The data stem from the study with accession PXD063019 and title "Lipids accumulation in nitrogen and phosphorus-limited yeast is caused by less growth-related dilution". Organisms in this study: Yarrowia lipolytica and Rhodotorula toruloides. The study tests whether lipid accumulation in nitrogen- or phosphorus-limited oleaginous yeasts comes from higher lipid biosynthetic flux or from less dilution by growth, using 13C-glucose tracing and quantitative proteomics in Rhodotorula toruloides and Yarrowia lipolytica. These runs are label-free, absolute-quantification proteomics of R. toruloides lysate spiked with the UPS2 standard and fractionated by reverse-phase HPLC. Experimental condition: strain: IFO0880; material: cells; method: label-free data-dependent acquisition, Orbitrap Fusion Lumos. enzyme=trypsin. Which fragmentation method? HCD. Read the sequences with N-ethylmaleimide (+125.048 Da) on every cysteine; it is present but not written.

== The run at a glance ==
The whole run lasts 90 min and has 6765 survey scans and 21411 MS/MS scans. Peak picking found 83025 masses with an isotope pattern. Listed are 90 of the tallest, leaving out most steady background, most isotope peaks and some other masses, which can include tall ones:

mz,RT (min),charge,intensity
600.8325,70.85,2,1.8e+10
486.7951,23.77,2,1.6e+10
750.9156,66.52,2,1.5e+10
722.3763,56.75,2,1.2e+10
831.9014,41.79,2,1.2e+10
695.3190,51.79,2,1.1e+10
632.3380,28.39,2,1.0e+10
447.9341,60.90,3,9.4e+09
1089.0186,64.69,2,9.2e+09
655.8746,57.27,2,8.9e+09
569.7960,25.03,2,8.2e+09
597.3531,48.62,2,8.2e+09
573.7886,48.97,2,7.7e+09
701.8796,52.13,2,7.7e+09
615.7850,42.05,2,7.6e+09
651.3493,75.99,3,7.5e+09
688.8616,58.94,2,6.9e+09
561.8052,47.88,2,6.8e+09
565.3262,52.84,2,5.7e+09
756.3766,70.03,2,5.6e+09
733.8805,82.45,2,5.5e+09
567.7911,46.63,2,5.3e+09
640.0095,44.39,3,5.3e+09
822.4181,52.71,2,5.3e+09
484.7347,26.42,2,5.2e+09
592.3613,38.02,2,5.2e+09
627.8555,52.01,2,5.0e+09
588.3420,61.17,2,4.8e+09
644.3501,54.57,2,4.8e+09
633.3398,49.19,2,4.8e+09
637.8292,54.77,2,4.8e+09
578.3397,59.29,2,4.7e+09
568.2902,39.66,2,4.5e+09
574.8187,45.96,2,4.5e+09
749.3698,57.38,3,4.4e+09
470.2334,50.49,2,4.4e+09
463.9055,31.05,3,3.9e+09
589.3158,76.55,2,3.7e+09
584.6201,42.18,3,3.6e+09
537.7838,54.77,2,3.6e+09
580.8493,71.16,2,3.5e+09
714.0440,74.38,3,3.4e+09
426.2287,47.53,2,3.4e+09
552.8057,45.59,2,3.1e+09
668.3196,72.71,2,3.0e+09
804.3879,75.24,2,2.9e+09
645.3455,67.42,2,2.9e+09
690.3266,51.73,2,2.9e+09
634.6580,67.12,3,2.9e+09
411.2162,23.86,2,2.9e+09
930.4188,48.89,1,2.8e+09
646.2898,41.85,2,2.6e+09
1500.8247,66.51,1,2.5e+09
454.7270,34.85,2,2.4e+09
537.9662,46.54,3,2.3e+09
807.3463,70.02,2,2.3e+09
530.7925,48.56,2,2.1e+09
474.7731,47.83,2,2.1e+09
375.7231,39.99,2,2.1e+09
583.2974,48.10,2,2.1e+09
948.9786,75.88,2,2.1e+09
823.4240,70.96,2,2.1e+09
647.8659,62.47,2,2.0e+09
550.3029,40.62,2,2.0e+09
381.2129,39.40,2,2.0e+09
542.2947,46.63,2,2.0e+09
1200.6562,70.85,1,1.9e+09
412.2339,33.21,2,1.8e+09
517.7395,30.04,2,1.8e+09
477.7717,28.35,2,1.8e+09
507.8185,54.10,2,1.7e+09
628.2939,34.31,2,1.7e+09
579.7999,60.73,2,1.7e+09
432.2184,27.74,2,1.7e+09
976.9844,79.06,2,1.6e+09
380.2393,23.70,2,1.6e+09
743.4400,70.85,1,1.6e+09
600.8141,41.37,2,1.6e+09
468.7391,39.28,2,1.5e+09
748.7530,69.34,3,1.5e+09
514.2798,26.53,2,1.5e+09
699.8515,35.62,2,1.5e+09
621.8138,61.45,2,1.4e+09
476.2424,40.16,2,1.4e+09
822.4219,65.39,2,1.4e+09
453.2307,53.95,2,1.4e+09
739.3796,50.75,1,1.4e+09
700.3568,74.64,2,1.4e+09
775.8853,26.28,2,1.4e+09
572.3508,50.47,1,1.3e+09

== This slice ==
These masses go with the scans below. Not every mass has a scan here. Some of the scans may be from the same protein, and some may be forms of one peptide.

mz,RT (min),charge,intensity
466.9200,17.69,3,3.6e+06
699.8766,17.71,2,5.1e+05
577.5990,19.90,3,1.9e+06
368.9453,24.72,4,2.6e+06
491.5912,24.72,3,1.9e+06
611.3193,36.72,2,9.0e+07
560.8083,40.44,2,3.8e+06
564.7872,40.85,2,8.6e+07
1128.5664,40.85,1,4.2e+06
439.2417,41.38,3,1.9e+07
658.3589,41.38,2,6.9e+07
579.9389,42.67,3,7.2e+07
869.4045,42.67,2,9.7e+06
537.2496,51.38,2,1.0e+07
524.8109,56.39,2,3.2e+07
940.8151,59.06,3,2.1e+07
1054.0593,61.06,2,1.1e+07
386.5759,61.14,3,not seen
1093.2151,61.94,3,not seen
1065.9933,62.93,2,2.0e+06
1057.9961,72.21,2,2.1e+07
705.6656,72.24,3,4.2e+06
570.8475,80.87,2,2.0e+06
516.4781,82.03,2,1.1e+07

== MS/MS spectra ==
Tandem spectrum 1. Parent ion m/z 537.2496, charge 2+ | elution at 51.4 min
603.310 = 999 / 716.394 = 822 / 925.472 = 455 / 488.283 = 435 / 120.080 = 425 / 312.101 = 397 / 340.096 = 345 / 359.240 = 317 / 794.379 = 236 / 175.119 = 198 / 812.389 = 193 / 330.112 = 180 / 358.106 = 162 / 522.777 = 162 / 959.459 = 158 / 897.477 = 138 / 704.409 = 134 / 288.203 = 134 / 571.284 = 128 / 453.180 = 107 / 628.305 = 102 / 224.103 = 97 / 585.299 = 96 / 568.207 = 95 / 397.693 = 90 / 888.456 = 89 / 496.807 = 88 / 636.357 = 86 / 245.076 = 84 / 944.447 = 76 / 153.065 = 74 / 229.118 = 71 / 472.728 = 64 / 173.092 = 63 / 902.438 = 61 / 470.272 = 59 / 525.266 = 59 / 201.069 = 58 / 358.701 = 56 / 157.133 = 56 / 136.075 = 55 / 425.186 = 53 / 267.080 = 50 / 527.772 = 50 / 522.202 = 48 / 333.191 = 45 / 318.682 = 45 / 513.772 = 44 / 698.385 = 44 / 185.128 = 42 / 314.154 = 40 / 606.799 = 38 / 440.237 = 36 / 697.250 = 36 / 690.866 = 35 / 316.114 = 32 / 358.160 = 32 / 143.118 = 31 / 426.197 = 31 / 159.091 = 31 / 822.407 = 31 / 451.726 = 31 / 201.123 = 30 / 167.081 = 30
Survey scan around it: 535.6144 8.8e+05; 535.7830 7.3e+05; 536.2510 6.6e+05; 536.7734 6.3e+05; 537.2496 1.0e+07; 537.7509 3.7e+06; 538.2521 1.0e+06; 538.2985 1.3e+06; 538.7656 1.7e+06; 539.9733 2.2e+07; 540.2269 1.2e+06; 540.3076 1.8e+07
Ranked matches:
1. ECLDEAIR | 99%
Assigned peaks:
175.119  y1
288.203  y2
359.240  y3
488.283  y4
603.310  y5
716.394  y6
358.701  y6 2+
944.447  y7
472.728  y7 2+
358.106  b2
470.272  y4-H2O
585.299  y5-H2O
698.385  y6-H2O
340.096  b2-H2O
453.180  b3-H2O
568.207  b4-H2O
697.250  b5-H2O
330.112  a2
157.133  AI-CO internal
185.128  AI internal
201.123  LD-CO internal
229.118  LD internal
245.076  DE internal
316.114  DEA internal
358.160  LDE internal

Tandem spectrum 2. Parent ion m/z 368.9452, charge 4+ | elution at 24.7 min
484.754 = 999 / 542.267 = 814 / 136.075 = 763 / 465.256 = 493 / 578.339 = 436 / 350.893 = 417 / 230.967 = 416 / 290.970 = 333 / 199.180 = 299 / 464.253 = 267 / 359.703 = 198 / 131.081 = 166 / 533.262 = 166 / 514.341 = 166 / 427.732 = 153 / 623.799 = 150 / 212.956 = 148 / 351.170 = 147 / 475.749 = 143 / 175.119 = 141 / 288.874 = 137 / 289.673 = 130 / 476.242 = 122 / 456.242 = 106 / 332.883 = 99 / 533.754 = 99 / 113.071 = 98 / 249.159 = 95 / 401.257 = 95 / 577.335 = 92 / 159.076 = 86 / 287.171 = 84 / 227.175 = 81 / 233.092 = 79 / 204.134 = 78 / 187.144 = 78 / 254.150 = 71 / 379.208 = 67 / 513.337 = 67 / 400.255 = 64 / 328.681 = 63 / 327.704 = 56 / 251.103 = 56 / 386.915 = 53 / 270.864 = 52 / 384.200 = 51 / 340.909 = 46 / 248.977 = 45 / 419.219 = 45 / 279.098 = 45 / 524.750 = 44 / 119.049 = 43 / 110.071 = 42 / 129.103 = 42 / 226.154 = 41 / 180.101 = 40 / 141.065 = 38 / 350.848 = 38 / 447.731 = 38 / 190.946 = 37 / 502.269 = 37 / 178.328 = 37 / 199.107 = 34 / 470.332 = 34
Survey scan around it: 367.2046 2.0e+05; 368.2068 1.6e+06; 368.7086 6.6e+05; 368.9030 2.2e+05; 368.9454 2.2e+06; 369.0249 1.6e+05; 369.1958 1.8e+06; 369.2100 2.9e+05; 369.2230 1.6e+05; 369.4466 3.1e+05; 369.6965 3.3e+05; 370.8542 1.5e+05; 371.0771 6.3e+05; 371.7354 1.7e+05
Ranked matches:
1. LLYDGGPTHTSRR | 99%
Assigned peaks:
175.119  y1
328.681  y5 2+
379.208  y6 2+
427.732  y7 2+
456.242  y8 2+
484.754  y9 2+
542.267  y10 2+
623.799  y11 2+
227.175  b2
502.269  y4-NH3
419.219  y7-NH3 2+
447.731  y8-NH3 2+
475.749  y9-H2O 2+
476.242  y9-NH3 2+
533.262  y10-H2O 2+
533.754  y10-NH3 2+
199.180  a2
199.107  PT internal
251.103  YD-CO internal
279.098  YD internal
110.071  H immonium
136.075  Y immonium

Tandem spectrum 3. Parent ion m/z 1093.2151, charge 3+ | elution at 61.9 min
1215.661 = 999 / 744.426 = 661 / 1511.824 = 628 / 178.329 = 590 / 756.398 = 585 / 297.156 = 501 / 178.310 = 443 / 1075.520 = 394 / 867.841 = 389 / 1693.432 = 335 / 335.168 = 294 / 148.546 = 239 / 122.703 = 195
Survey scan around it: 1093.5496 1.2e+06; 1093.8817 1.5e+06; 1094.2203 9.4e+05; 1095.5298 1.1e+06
Ranked matches:
1. SSEPHIFASLDNAPSAAAPAQPTSSVPVQTATK | 60%
Assigned peaks:
744.426  y7
1215.661  y12
1511.824  y15
756.398  y15 2+
297.156  PAQ internal

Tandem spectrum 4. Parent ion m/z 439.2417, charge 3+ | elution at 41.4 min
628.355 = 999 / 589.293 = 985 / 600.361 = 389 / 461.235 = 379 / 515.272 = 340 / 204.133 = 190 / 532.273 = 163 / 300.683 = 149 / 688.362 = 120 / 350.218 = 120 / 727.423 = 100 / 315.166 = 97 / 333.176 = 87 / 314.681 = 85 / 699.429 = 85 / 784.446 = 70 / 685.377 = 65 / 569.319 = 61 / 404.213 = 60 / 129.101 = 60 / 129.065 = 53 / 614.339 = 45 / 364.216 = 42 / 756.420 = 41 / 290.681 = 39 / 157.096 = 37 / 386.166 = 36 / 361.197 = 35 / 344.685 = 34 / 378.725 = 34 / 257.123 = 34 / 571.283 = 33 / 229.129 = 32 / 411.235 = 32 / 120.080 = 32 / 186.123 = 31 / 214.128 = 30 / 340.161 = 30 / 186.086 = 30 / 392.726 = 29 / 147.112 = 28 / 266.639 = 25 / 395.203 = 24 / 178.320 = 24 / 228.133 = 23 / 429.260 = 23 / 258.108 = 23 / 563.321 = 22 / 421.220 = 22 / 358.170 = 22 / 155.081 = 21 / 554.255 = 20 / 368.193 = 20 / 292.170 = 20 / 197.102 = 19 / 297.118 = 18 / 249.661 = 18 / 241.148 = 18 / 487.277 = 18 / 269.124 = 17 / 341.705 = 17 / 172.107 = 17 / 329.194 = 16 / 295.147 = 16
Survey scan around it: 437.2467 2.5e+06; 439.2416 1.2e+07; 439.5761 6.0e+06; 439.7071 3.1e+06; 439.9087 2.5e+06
Ranked matches:
1. GRFPGLVGAGAEGK | 99%
Assigned peaks:
147.112  y1
204.133  y2
333.176  y3
404.213  y4
461.235  y5
532.273  y6
266.639  y6 2+
589.293  y7
295.147  y7 2+
688.362  y8
344.685  y8 2+
214.128  b2
361.197  b3
515.272  b5
628.355  b6
314.681  b6 2+
727.423  b7
364.216  b7 2+
784.446  b8
392.726  b8 2+
129.101  y1-H2O
186.123  y2-H2O
315.166  y3-H2O
571.283  y7-H2O
421.220  y10-NH3 2+
197.102  b2-NH3
487.277  a5
600.361  a6
699.429  a7
129.065  GA internal
155.081  PG internal
157.096  VG internal
186.086  GAG internal
228.133  VGA internal
257.123  GAGA internal
258.108  GAE internal
120.080  F immonium

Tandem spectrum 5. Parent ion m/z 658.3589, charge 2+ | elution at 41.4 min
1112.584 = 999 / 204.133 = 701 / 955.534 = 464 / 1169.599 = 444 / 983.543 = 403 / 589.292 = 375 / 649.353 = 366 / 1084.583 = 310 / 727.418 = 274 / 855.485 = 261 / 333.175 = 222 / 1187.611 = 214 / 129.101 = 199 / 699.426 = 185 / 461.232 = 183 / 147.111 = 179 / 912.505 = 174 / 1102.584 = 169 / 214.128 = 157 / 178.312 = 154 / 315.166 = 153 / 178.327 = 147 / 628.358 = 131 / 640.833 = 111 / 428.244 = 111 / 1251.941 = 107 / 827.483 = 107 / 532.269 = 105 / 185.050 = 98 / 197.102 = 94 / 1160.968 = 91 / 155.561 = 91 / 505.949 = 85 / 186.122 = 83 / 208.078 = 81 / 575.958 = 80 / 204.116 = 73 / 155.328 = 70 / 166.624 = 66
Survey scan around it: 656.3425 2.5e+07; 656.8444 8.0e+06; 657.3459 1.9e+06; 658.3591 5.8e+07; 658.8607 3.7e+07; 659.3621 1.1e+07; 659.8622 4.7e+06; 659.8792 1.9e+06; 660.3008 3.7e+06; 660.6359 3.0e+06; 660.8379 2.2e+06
Same neutral mass as scan 4, in a different charge state and at about the same time. The peaks in common include scan 4's b6, b7, y1, y2, y3, y5, y6 and y7.
Ranked matches:
1. GRFPGLVGAGAEGK | 99%
Assigned peaks:
147.111  y1
204.133  y2
333.175  y3
461.232  y5
532.269  y6
589.292  y7
955.534  y11
1102.584  y12
214.128  b2
628.358  b6
727.418  b7
855.485  b9
428.244  b9 2+
912.505  b10
983.543  b11
1112.584  b12
1169.599  b13
129.101  y1-H2O
186.122  y2-H2O
315.166  y3-H2O
1084.583  y12-H2O
197.102  b2-NH3
699.426  a7
827.483  a9
649.353  prec-H2O 2+

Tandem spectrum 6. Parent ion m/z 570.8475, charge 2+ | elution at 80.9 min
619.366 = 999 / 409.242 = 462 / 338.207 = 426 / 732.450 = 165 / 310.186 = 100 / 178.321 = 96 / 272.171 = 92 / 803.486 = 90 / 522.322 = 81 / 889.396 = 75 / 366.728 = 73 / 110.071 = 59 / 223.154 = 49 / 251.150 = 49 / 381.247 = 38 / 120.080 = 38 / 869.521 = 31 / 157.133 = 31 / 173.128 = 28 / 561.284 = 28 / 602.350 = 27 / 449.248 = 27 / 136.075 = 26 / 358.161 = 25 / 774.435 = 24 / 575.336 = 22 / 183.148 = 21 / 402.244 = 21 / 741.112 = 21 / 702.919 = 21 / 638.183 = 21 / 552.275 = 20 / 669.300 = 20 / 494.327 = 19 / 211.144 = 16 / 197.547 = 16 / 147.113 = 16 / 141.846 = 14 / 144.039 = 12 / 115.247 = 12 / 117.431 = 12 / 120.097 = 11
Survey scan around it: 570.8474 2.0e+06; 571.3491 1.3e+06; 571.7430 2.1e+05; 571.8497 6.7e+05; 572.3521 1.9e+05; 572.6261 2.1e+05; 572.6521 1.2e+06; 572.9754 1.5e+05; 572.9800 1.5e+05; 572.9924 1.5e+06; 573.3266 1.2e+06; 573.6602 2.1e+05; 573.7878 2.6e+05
Ranked matches:
1. (pyro)-QLLALPLHPR | 90%
Assigned peaks:
272.171  y2
619.366  y5
310.186  y5 2+
732.450  y6
366.728  y6 2+
803.486  y7
402.244  y7 2+
338.207  b3
409.242  b4
522.322  b5
869.521  b8
602.350  b6-NH3
381.247  a4
183.148  LP-CO internal
211.144  LP internal
223.154  LH-CO internal
251.150  LH internal
110.071  H immonium

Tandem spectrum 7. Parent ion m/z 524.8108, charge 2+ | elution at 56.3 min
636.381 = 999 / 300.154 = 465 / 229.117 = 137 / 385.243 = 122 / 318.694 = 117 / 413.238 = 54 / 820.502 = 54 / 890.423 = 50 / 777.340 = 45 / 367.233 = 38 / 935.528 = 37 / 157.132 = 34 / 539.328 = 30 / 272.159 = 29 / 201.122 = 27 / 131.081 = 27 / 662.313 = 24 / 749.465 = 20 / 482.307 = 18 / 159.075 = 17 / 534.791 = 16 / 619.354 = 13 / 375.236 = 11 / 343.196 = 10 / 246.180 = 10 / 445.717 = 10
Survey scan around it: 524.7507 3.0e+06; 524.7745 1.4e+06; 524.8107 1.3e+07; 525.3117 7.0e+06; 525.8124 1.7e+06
Ranked matches:
1. IDAIPGPPLR | 99%
Assigned peaks:
482.307  y4
539.328  y5
636.381  y6
318.694  y6 2+
749.465  y7
375.236  y7 2+
820.502  y8
935.528  y9
229.117  b2
300.154  b3
413.238  b4
619.354  y6-NH3
201.122  a2
272.159  a3
385.243  a4

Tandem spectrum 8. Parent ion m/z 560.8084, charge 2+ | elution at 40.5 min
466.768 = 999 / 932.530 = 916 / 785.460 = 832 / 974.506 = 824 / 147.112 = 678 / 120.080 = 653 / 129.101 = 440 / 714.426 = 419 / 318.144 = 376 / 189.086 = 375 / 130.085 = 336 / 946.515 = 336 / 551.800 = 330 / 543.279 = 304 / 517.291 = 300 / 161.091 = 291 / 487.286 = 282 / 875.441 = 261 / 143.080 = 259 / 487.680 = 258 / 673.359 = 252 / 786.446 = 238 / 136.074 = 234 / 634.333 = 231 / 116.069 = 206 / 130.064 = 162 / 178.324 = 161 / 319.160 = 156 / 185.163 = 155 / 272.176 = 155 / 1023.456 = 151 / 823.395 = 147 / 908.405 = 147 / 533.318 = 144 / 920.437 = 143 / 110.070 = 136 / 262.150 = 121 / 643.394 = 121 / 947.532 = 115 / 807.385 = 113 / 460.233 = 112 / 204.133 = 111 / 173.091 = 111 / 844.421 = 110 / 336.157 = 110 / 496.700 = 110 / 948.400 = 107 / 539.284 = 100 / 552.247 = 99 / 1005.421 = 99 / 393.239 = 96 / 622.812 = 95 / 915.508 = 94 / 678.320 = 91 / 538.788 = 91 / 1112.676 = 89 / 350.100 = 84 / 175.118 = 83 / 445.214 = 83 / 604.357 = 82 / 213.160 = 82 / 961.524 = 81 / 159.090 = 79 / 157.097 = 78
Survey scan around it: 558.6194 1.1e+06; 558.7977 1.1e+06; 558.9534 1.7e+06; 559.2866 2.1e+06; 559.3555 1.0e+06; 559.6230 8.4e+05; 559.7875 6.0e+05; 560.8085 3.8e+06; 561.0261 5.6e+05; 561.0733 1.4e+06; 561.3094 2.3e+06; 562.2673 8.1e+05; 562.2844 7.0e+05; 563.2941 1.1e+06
Ranked matches:
1. STFAARPSGVK | 99%
Assigned peaks:
147.112  y1
487.286  y5
643.394  y6
714.426  y7
785.460  y8
393.239  y8 2+
932.530  y9
466.768  y9 2+
517.291  y10 2+
189.086  b2
336.157  b3
634.333  b6
875.441  b9
974.506  b10
129.101  y1-H2O
130.085  y1-NH3
915.508  y9-NH3
318.144  b3-H2O
161.091  a2
946.515  a10
551.800  prec-H2O 2+
143.080  AA internal
157.097  GV internal
120.080  F immonium

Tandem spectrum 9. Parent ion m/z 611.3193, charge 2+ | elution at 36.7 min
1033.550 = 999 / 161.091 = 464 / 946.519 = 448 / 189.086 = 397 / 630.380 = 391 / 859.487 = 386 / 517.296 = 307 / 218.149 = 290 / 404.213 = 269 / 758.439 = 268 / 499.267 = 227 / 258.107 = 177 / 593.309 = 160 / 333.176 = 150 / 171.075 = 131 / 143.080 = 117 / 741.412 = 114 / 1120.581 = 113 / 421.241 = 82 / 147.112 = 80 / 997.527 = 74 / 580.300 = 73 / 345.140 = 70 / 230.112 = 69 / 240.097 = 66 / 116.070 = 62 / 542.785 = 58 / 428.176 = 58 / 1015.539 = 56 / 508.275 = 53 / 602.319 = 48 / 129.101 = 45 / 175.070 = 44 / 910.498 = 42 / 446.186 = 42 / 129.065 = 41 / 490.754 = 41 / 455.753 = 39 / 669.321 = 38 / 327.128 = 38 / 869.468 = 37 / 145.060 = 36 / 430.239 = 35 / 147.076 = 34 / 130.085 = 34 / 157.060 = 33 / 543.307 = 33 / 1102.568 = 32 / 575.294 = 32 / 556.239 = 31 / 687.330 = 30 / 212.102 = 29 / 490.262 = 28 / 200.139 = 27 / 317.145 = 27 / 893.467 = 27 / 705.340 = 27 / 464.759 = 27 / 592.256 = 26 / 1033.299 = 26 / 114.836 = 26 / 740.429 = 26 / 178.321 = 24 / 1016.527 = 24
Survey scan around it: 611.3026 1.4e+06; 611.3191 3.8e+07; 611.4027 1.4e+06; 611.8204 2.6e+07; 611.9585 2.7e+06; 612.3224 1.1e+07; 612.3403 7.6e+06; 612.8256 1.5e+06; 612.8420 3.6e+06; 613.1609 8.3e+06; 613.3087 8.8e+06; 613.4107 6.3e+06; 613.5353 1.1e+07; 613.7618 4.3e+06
Ranked matches:
1. TSSSTQLLADAK | 99%
Assigned peaks:
147.112  y1
218.149  y2
333.176  y3
404.213  y4
517.296  y5
630.380  y6
758.439  y7
859.487  y8
946.519  y9
1033.550  y10
1120.581  y11
189.086  b2
592.256  b6
705.340  b7
129.101  y1-H2O
130.085  y1-NH3
200.139  y2-H2O
740.429  y7-H2O
741.412  y7-NH3
421.241  y8-H2O 2+
464.759  y9-H2O 2+
1015.539  y10-H2O
1016.527  y10-NH3
508.275  y10-H2O 2+
1102.568  y11-H2O
171.075  b2-H2O
258.107  b3-H2O
345.140  b4-H2O
446.186  b5-H2O
687.330  b7-H2O
161.091  a2
602.319  prec-H2O 2+
147.076  SS-CO internal
157.060  SS-H2O internal
175.070  SS internal
212.102  TQ-H2O internal
230.112  TQ internal
317.145  STQ internal

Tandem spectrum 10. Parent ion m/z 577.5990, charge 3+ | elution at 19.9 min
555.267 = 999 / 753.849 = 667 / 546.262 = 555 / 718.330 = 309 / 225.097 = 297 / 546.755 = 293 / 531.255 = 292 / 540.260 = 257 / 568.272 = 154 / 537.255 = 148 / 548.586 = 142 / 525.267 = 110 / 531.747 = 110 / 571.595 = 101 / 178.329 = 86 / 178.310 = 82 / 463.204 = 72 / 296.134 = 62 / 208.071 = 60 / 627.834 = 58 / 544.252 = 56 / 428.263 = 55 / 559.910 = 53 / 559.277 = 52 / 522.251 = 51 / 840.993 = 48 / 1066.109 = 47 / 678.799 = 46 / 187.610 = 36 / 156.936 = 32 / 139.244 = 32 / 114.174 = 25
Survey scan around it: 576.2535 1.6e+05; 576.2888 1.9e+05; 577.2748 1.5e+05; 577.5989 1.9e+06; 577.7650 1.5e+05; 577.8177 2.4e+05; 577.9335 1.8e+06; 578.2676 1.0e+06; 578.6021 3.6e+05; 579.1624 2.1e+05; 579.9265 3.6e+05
Ranked matches:
1. SHASSSGASTPDEWRR | 60%
Assigned peaks:
559.277  y9 2+
718.330  y13 2+
753.849  y14 2+
548.586  y15 3+
225.097  b2
296.134  b3
571.595  prec-H2O 3+

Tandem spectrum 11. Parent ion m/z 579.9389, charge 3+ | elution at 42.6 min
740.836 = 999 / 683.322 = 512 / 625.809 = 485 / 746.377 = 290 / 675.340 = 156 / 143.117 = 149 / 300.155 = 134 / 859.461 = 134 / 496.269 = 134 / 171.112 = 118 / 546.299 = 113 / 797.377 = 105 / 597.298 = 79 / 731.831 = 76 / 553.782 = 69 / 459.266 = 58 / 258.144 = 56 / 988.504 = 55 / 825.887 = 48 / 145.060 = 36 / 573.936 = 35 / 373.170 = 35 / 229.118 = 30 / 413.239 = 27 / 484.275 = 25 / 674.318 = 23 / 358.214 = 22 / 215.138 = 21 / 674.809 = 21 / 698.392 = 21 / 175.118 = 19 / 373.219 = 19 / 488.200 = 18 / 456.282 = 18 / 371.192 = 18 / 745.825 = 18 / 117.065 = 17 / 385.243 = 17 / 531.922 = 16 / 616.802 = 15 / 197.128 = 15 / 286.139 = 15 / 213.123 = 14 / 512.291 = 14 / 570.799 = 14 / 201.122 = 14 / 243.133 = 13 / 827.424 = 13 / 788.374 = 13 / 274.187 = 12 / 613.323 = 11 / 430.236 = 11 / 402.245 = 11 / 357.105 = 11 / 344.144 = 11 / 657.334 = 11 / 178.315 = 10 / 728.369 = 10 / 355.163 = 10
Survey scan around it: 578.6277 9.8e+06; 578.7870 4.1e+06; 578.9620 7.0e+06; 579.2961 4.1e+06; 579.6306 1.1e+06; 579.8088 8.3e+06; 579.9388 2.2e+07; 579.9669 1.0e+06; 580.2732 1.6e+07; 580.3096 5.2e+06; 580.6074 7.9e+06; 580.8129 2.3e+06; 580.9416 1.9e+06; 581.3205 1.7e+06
Ranked matches:
1. SGLDDGSDFESVRPTR | 99%
Assigned peaks:
175.118  y1
373.219  y3
358.214  y6 2+
496.269  y8 2+
553.782  y9 2+
597.298  y10 2+
625.809  y11 2+
683.322  y12 2+
740.836  y13 2+
797.377  y14 2+
531.922  y14 3+
825.887  y15 2+
145.060  b2
258.144  b3
373.170  b4
488.200  b5
731.831  b14 2+
512.291  y4-NH3
698.392  y6-NH3
616.802  y11-H2O 2+
674.318  y12-H2O 2+
674.809  y12-NH3 2+
788.374  y14-H2O 2+
355.163  b4-H2O
117.065  a2
573.936  prec-H2O 3+
201.122  LD-CO internal
229.118  LD internal
286.139  GLD internal
344.144  LDD internal
Another precursor seems to contribute: GLEIAESGQRV, charge 2, m/z 579.81; its peaks: b2 171.112, y2 274.187, b3 300.155, y3 402.245, b4 413.239, y4 459.266, b5 484.275, y5 546.299, b6 613.323, y6 675.340, y7 746.377, y8 859.461, y9 988.504

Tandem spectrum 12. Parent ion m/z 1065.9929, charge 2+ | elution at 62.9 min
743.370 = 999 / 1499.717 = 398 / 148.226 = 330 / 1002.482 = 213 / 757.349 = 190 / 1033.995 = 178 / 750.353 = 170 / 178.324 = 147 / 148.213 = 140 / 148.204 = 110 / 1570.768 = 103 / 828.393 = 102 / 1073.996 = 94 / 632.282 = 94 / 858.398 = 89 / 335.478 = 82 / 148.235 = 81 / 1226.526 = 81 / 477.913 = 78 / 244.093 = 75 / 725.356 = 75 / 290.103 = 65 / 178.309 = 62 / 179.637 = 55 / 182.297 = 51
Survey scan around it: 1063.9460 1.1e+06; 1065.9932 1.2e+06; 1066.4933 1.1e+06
Ranked matches:
1. MDQSVAPGQM(ox)LVDPPSWEK | 60%
Assigned peaks:
743.370  y6
858.398  y7
1499.717  y13
750.353  y13 2+
1570.768  y14
632.282  b6
725.356  y6-H2O
1033.995  prec-CH4SO 2+
244.093  DQ internal

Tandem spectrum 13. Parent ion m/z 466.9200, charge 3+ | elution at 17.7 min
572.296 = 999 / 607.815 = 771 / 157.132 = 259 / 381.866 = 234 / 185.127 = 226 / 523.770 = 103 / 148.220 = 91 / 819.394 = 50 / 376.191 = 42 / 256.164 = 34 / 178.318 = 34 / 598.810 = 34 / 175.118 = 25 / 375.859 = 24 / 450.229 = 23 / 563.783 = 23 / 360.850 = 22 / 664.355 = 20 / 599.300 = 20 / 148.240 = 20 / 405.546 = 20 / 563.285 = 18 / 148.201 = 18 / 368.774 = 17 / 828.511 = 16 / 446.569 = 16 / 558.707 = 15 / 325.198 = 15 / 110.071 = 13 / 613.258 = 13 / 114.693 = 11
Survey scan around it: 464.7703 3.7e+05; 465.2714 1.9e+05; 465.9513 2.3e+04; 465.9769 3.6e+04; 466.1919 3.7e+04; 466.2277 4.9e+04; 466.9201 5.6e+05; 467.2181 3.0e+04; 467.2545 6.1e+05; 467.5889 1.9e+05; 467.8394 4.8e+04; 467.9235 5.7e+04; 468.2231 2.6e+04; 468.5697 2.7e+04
Ranked matches:
1. ALAPARPSGQTSSR | 95%
Assigned peaks:
175.118  y1
450.229  y4
819.394  y8
523.770  y10 2+
572.296  y11 2+
381.866  y11 3+
607.815  y12 2+
405.546  y12 3+
664.355  y13 2+
185.127  b2
256.164  b3
563.285  y11-H2O 2+
563.783  y11-NH3 2+
598.810  y12-H2O 2+
599.300  y12-NH3 2+
157.132  a2
325.198  PAR internal

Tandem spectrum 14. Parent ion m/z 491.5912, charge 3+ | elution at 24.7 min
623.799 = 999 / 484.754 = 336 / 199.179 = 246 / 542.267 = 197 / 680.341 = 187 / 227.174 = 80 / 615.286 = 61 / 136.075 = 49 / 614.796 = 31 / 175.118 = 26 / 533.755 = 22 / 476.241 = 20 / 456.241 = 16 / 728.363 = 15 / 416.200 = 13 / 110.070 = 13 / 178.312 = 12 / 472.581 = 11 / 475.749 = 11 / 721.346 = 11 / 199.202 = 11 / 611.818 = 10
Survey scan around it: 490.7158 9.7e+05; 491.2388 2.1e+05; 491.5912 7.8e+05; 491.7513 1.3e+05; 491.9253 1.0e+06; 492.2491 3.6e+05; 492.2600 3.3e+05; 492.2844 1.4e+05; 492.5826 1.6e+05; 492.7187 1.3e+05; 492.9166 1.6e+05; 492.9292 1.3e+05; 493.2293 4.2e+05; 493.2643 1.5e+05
The same neutral mass as scan 2, at another charge and at about the same time. The peaks in common include that scan's b2, y1, y8 2+, y9 2+, y10 2+ and y11 2+.
Ranked matches:
1. LLYDGGPTHTSRR | 99%
Assigned peaks:
175.118  y1
456.241  y8 2+
484.754  y9 2+
542.267  y10 2+
623.799  y11 2+
416.200  y11 3+
680.341  y12 2+
227.174  b2
475.749  y9-H2O 2+
476.241  y9-NH3 2+
533.755  y10-NH3 2+
614.796  y11-H2O 2+
615.286  y11-NH3 2+
199.179  a2
110.070  H immonium
136.075  Y immonium

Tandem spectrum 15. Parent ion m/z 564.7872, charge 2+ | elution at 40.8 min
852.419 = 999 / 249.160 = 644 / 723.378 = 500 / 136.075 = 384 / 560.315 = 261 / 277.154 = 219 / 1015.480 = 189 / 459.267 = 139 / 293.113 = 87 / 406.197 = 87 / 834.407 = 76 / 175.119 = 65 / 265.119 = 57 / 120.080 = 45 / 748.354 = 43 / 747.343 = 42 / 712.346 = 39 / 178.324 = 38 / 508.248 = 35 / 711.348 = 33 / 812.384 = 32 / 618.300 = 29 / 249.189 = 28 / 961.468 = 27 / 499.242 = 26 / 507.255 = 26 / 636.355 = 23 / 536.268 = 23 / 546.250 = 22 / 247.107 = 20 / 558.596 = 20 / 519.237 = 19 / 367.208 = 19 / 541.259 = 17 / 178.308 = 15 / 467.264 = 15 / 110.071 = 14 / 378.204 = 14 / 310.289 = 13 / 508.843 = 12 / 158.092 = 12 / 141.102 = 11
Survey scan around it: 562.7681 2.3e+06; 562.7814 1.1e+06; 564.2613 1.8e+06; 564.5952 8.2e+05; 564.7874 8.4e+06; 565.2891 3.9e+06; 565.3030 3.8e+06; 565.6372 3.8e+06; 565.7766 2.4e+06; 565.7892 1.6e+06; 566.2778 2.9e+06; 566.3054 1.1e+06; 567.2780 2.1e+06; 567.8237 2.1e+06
Ranked matches:
1. LYEYTGNLR | 99%
Assigned peaks:
175.119  y1
459.267  y4
560.315  y5
723.378  y6
852.419  y7
1015.480  y8
508.248  y8 2+
277.154  b2
406.197  b3
158.092  y1-NH3
834.407  y7-H2O
499.242  y8-H2O 2+
249.160  a2
378.204  a3
247.107  YT-H2O internal
265.119  YT internal
293.113  YE internal
136.075  Y immonium

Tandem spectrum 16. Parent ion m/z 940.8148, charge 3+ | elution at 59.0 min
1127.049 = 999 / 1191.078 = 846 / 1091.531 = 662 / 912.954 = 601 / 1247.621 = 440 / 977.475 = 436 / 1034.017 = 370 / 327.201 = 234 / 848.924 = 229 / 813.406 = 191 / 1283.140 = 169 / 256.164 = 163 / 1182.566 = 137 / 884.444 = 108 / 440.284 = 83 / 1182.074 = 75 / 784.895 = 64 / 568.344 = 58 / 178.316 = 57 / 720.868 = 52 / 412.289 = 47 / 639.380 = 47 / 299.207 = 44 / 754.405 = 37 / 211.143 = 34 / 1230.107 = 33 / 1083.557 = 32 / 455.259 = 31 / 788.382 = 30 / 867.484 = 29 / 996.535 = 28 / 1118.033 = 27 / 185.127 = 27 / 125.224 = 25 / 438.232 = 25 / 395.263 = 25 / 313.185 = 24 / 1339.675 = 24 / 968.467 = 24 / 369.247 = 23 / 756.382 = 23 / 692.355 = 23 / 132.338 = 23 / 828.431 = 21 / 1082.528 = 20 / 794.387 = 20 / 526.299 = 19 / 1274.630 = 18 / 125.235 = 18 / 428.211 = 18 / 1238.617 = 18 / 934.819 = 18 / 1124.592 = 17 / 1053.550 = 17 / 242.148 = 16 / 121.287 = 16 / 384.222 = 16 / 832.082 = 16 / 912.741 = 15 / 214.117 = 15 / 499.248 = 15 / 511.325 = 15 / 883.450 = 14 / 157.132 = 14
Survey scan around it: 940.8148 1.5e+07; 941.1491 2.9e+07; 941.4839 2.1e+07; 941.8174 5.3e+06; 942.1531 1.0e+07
Ranked matches:
1. AALALQADLEGAAGGAGGSRPASPATAAAGGGR | 99%
Assigned peaks:
828.431  y10
1083.557  y13
692.355  y16 2+
720.868  y17 2+
756.382  y18 2+
784.895  y19 2+
813.406  y20 2+
848.924  y21 2+
884.444  y22 2+
912.954  y23 2+
977.475  y24 2+
1034.017  y25 2+
1091.531  y26 2+
1127.049  y27 2+
1191.078  y28 2+
1247.621  y29 2+
1283.140  y30 2+
1339.675  y31 2+
256.164  b3
327.201  b4
440.284  b5
568.344  b6
639.380  b7
754.405  b8
867.484  b9
996.535  b10
1053.550  b11
1124.592  b12
968.467  y24-H2O 2+
1082.528  y26-H2O 2+
1118.033  y27-H2O 2+
1182.074  y28-H2O 2+
1182.566  y28-NH3 2+
1238.617  y29-H2O 2+
1274.630  y30-NH3 2+
299.207  a4
412.289  a5
934.819  prec-H2O 3+
157.132  AL-CO internal
185.127  AL internal
214.117  AAA internal
242.148  LQ internal
313.185  ALQ internal
369.247  ALAL internal
384.222  ALQA internal
428.211  LQAD internal

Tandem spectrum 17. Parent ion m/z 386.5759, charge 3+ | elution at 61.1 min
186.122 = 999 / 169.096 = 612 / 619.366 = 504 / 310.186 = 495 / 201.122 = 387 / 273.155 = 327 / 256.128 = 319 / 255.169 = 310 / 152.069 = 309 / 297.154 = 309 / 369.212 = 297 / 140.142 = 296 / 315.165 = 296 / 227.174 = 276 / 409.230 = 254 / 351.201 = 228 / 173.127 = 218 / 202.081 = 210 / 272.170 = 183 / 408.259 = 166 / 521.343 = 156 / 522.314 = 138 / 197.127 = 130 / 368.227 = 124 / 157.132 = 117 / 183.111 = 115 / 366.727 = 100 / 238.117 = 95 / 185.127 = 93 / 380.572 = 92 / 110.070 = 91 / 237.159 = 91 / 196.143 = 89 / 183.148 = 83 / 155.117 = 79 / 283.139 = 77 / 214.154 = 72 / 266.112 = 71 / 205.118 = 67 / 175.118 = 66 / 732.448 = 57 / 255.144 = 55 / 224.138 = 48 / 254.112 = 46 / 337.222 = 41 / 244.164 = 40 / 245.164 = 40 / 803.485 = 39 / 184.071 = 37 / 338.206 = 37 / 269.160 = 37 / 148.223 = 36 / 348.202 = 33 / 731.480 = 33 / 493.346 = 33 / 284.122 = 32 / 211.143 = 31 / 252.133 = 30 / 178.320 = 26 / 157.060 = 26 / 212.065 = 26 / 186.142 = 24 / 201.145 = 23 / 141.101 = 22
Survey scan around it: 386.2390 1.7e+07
Against scan 6, the neutral mass is about 17.03 Da heavier. Recurring here: scan 6's y2, y5, y5 2+, y6, y6 2+ and y7.
Ranked matches:
1. QLLALPLHPR | 99%
Assigned peaks:
175.118  y1
272.170  y2
409.230  y3
205.118  y3 2+
522.314  y4
619.366  y5
310.186  y5 2+
732.448  y6
366.727  y6 2+
803.485  y7
255.144  y2-NH3
224.138  b2-H2O
337.222  b3-H2O
338.206  b3-NH3
408.259  b4-H2O
521.343  b5-H2O
731.480  b7-H2O
214.154  a2
380.572  prec-H2O 3+
348.202  PLH internal
110.070  H immonium

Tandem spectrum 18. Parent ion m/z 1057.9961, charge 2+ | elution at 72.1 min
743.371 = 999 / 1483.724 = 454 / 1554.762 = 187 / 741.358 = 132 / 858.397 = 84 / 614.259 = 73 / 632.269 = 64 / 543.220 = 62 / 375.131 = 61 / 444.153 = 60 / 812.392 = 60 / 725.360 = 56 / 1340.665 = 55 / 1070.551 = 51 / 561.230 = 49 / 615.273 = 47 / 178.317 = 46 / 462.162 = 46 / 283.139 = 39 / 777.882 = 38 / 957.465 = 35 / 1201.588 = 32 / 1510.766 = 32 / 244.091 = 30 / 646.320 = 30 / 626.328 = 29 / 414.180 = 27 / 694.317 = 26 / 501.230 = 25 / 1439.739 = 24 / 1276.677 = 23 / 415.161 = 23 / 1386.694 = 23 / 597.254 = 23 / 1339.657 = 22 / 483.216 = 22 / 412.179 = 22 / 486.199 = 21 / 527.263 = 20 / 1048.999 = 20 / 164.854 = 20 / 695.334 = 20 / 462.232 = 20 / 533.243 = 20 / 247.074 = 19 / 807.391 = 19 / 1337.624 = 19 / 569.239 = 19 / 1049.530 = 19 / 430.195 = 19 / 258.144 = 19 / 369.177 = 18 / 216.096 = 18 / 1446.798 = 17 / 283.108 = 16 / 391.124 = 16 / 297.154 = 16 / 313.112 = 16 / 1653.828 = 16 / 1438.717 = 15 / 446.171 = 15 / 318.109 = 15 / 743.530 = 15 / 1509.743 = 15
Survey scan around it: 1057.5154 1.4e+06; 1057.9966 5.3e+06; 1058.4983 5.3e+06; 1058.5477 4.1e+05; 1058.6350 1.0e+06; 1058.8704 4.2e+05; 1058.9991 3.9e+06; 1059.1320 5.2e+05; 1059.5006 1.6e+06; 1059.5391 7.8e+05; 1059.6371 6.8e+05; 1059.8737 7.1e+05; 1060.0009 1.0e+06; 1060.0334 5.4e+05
Ranked matches:
1. MDQSVAPGQMLVDPPSWEK | 99%
Assigned peaks:
462.232  y3
646.320  y5
743.371  y6
858.397  y7
957.465  y8
1070.551  y9
1201.588  y10
1483.724  y13
1554.762  y14
777.882  y14 2+
1653.828  y15
247.074  b2
375.131  b3
462.162  b4
561.230  b5
632.269  b6
258.144  y2-H2O
725.360  y6-H2O
527.263  y9-NH3 2+
444.153  b4-H2O
543.220  b5-H2O
614.259  b6-H2O
1048.999  prec-H2O 2+
216.096  QS internal
244.091  DQ internal
283.139  PGQ internal
414.180  PGQM internal
430.195  DQSV internal
626.328  PGQMLV internal

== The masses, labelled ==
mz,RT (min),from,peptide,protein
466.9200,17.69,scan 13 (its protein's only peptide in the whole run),ALAPARPSGQTSSR,BY PROTMAP: gi|342321525|gb|EGU13458.1| Proteophosphoglycan ppg4 [Rhodotorula glutinis ATCC 204091] (A0A0K3CIX8) (rests on one peptide)
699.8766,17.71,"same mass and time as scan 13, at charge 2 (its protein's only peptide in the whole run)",ALAPARPSGQTSSR,BY PROTMAP: gi|342321525|gb|EGU13458.1| Proteophosphoglycan ppg4 [Rhodotorula glutinis ATCC 204091] (A0A0K3CIX8) (rests on one peptide)
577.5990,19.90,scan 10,SHASSSGASTPDEWRR (uncertain),"TFIID and SAGA subunit (A0A2T0AEN7), if the peptide is right"
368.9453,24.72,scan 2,LLYDGGPTHTSRR,ZZ-type domain-containing protein (A0A0K3CMQ8)
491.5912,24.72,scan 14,LLYDGGPTHTSRR,ZZ-type domain-containing protein (A0A0K3CMQ8)
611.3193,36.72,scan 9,TSSSTQLLADAK,ZZ-type domain-containing protein (A0A0K3CMQ8)
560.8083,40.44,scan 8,STFAARPSGVK,TFIID and SAGA subunit (A0A2T0AEN7)
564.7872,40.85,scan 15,LYEYTGNLR,Methionine aminopeptidase (A0A0K3CER6)
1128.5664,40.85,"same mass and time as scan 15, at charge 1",LYEYTGNLR,Methionine aminopeptidase (A0A0K3CER6)
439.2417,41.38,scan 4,GRFPGLVGAGAEGK,TFIID and SAGA subunit (A0A2T0AEN7)
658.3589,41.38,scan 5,GRFPGLVGAGAEGK,TFIID and SAGA subunit (A0A2T0AEN7)
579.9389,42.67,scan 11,SGLDDGSDFESVRPTR,ZZ-type domain-containing protein (A0A0K3CMQ8)
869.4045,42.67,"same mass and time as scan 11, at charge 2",SGLDDGSDFESVRPTR,ZZ-type domain-containing protein (A0A0K3CMQ8)
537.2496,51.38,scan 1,ECLDEAIR,Methionine aminopeptidase (A0A0K3CER6)
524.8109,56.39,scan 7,IDAIPGPPLR,TFIID and SAGA subunit (A0A2T0AEN7)
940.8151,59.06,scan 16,AALALQADLEGAAGGAGGSRPASPATAAAGGGR,TFIID and SAGA subunit (A0A2T0AEN7)
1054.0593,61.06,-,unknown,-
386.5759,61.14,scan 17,QLLALPLHPR,TFIID and SAGA subunit (A0A2T0AEN7)
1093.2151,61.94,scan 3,SSEPHIFASLDNAPSAAAPAQPTSSVPVQTATK (uncertain),"TFIID and SAGA subunit (A0A2T0AEN7), if the peptide is right"
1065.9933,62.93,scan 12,MDQSVAPGQM(ox)LVDPPSWEK (uncertain),"TFIID and SAGA subunit (A0A2T0AEN7), if the peptide is right"
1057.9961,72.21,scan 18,MDQSVAPGQMLVDPPSWEK,TFIID and SAGA subunit (A0A2T0AEN7)
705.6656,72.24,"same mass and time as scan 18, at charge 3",MDQSVAPGQMLVDPPSWEK,TFIID and SAGA subunit (A0A2T0AEN7)
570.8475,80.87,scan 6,(pyro)-QLLALPLHPR,TFIID and SAGA subunit (A0A2T0AEN7)
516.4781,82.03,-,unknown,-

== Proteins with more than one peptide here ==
- Scans 1 and 15: 2 peptides of Methionine aminopeptidase (FGENESH: predicted gene_7.460, A0A0K3CER6). These scans cover residues 100-108 and 278-285 of its 423 residues.
- Scans 2, 9, 11 and 14: 3 peptides of ZZ-type domain-containing protein (FGENESH: predicted gene_8.162, A0A0K3CMQ8). These scans cover residues 10-22, 468-479 and 820-835 of its 888 residues.
- Scans 4, 5, 6, 7, 8, 16, 17 and 18: 6 peptides of TFIID and SAGA subunit (AAT19DRAFT_13475, A0A2T0AEN7). These scans cover residues 42-74, 108-126, 264-273, 789-802, 1631-1641 and 1810-1819 of its 1967 residues. Scans 3, 10 and 12 may belong here too.